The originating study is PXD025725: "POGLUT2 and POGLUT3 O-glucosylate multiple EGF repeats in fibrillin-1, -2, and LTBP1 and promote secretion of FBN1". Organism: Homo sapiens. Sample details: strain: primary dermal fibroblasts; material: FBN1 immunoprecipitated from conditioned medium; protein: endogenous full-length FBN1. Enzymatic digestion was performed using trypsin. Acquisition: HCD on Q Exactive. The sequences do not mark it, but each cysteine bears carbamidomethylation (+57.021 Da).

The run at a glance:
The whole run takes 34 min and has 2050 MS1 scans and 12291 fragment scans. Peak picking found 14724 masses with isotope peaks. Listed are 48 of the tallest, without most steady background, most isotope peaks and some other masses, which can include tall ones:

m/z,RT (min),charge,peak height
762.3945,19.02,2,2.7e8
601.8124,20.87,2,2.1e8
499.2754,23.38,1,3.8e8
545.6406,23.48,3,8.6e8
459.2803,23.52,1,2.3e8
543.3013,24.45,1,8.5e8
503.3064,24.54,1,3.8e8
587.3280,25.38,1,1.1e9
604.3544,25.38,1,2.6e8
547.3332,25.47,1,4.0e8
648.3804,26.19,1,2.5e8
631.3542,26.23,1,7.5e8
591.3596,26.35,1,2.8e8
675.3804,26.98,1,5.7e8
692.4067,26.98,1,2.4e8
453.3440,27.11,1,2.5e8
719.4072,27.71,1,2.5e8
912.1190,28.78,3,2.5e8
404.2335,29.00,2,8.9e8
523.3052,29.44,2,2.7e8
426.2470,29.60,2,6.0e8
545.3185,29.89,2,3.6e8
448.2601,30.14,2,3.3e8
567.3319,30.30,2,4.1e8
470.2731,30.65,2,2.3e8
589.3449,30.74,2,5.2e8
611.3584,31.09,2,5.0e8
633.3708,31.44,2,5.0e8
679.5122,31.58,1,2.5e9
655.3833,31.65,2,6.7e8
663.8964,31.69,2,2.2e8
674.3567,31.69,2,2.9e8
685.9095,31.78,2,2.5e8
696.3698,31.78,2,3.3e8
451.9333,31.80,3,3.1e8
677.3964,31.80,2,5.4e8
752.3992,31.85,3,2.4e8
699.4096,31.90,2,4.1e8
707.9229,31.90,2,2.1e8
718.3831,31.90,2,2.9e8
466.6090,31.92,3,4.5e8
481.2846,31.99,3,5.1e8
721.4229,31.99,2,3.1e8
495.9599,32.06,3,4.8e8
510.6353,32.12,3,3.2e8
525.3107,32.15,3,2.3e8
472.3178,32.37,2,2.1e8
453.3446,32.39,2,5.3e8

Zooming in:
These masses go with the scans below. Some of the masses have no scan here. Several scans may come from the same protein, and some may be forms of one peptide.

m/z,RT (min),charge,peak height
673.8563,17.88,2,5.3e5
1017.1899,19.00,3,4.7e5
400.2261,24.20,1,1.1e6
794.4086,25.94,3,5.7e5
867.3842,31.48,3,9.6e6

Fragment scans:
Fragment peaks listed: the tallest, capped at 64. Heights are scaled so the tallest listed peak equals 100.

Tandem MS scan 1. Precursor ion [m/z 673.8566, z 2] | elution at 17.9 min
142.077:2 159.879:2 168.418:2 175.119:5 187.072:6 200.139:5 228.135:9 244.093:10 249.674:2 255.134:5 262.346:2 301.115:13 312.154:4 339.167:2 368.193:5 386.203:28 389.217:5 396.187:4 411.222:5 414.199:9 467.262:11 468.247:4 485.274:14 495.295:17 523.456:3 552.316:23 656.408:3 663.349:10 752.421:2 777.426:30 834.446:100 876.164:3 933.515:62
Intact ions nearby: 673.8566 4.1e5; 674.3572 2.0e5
Peak identities: 495.295 y5, 552.316 y6 +G, 777.426 y8 +PQ, 389.217 y8++, 834.446 y9 +G, 933.515 y10 +V, 467.262 y10++, 187.072 b2 +GE, 244.093 b3 +G, 301.115 b4 +G, 414.199 b5 +I, 663.349 y7-NH3, 396.187 b5-H2O, 386.203 a5, 228.135 GGI internal
Call: GEGGIVGPQGPPGPK
Conf.: confident, 99%
Protein: Collagen alpha-1(VIII) chain (COL8A1, P27658)

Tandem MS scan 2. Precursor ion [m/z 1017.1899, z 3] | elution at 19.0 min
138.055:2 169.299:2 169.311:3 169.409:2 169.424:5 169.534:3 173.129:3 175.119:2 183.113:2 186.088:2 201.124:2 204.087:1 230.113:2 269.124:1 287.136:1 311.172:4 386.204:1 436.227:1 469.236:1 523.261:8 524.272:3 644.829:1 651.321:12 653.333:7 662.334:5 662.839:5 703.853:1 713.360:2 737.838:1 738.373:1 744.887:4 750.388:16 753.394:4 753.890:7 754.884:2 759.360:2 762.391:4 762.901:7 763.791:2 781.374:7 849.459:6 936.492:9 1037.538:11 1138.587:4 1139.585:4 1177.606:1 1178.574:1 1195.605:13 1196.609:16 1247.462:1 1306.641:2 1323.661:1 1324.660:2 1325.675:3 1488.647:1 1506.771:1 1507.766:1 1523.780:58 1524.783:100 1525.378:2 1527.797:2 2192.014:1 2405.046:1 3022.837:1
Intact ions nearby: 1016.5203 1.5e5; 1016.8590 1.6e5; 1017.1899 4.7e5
Peak identities: no assignments
Call: unknown

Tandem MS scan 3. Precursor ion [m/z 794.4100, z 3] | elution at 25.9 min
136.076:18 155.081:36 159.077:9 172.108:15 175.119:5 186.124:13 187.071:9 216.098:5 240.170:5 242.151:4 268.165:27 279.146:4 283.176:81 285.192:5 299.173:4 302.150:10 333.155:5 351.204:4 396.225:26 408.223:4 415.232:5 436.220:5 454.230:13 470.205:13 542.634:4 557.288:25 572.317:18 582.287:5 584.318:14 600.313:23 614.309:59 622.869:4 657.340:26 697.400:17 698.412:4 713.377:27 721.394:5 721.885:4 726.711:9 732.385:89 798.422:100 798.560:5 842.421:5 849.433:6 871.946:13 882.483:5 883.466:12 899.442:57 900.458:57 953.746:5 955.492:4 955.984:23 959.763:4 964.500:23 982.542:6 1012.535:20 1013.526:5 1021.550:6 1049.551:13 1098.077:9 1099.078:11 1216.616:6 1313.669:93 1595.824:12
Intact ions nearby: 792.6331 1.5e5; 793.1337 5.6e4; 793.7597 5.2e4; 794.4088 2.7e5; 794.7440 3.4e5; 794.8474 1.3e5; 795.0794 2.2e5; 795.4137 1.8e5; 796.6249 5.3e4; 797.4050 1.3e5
Peak identities: 175.119 y1 +R, 557.288 y5, 279.146 y5++, 614.309 y6 +G, 713.377 y7 +V, 842.421 y8 +E, 899.442 y9 +G, 1012.535 y10 +L, 1216.616 y12 +GF, 1313.669 y13 +P, 657.340 y13++, 721.394 y14++ +K, 1595.824 y16 +PG, 798.422 y16++, 900.458 y18++ +GF, 964.500 y19++ +Q, 1049.551 y21++ +GL, 1098.077 y22++ +P, 732.385 y22+++, 187.071 b2 +GE, 454.230 b5 +PGL, 582.287 b6 +Q, 955.492 y19-H2O++, 955.984 y19-NH3++, 436.220 b5-H2O, 159.077 a2, 155.081 PG internal, 186.124 GK internal, 242.151 LQ internal, 268.165 PGL internal, 283.176 PGK internal, 299.173 GLQ internal, 302.150 GFP internal, 333.155 QGF internal, 351.204 VGPP internal, 396.225 PGLQ internal, 415.232 PGFL internal, 584.318 PGKPGF internal, 600.313 PGLQGF internal
Call: GEPGLQGFPGKPGFLGEVGPPGMR
Conf.: confident, 99%
Protein: Collagen alpha-1(VIII) chain (COL8A1, P27658)

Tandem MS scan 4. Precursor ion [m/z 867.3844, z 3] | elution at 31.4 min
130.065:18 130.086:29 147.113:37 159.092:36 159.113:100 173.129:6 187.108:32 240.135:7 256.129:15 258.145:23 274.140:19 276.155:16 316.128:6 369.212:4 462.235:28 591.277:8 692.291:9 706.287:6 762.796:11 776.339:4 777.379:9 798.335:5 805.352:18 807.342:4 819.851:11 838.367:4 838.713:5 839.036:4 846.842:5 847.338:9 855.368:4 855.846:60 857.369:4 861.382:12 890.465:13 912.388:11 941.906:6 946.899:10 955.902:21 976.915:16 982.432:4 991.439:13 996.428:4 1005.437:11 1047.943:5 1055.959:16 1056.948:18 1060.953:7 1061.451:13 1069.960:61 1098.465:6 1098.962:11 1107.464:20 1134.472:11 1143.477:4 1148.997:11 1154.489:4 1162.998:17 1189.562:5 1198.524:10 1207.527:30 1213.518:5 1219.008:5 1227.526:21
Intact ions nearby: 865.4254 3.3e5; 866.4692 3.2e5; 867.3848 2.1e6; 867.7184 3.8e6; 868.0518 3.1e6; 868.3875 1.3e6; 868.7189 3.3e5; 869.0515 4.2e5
Peak identities: 147.113 y1 +K, 276.155 y2 +E, 462.235 y3 +W, 591.277 y4 +E, 777.379 y6 +SV, 890.465 y7 +I, 1227.526 y10 +PSD(ca), 1056.948 y17++, 1107.464 y18++ +T, 776.339 y19+++ +L, 1207.527 y20++ +S, 805.352 y20+++, 187.108 b2 +SV, 274.140 b3 +S, 130.086 y1-NH3, 258.145 y2-H2O, 1047.943 y17-H2O++, 1098.465 y18-H2O++, 1198.524 y20-H2O++, 256.129 b3-H2O, 369.212 b4-H2O, 159.113 a2, 861.382 precursor-H2O+++, 316.128 EW internal, 159.092 imm. W, 1098.962 y18-H2O++ M+1
Call: SVSLTCMINGFYPSDISVEWEK and a calcium ion in place of two protons (+37.947 Da), position not fixed by the fragments
Conf.: fairly confident, 90%

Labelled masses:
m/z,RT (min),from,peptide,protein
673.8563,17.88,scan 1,GEGGIVGPQGPPGPK,COL8A1
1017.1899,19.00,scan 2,unassigned,-
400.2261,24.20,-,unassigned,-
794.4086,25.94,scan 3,GEPGLQGFPGKPGFLGEVGPPGMR,COL8A1
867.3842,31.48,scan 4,"SVSLTCMINGFYPSDISVEWEK plus a calcium ion in place of two protons (+37.947 Da), site not determined",-

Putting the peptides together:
- Scans 1 and 3: 2 peptides of Collagen alpha-1(VIII) chain (COL8A1, P27658). These scans cover residues 414-452 of its 744 residues.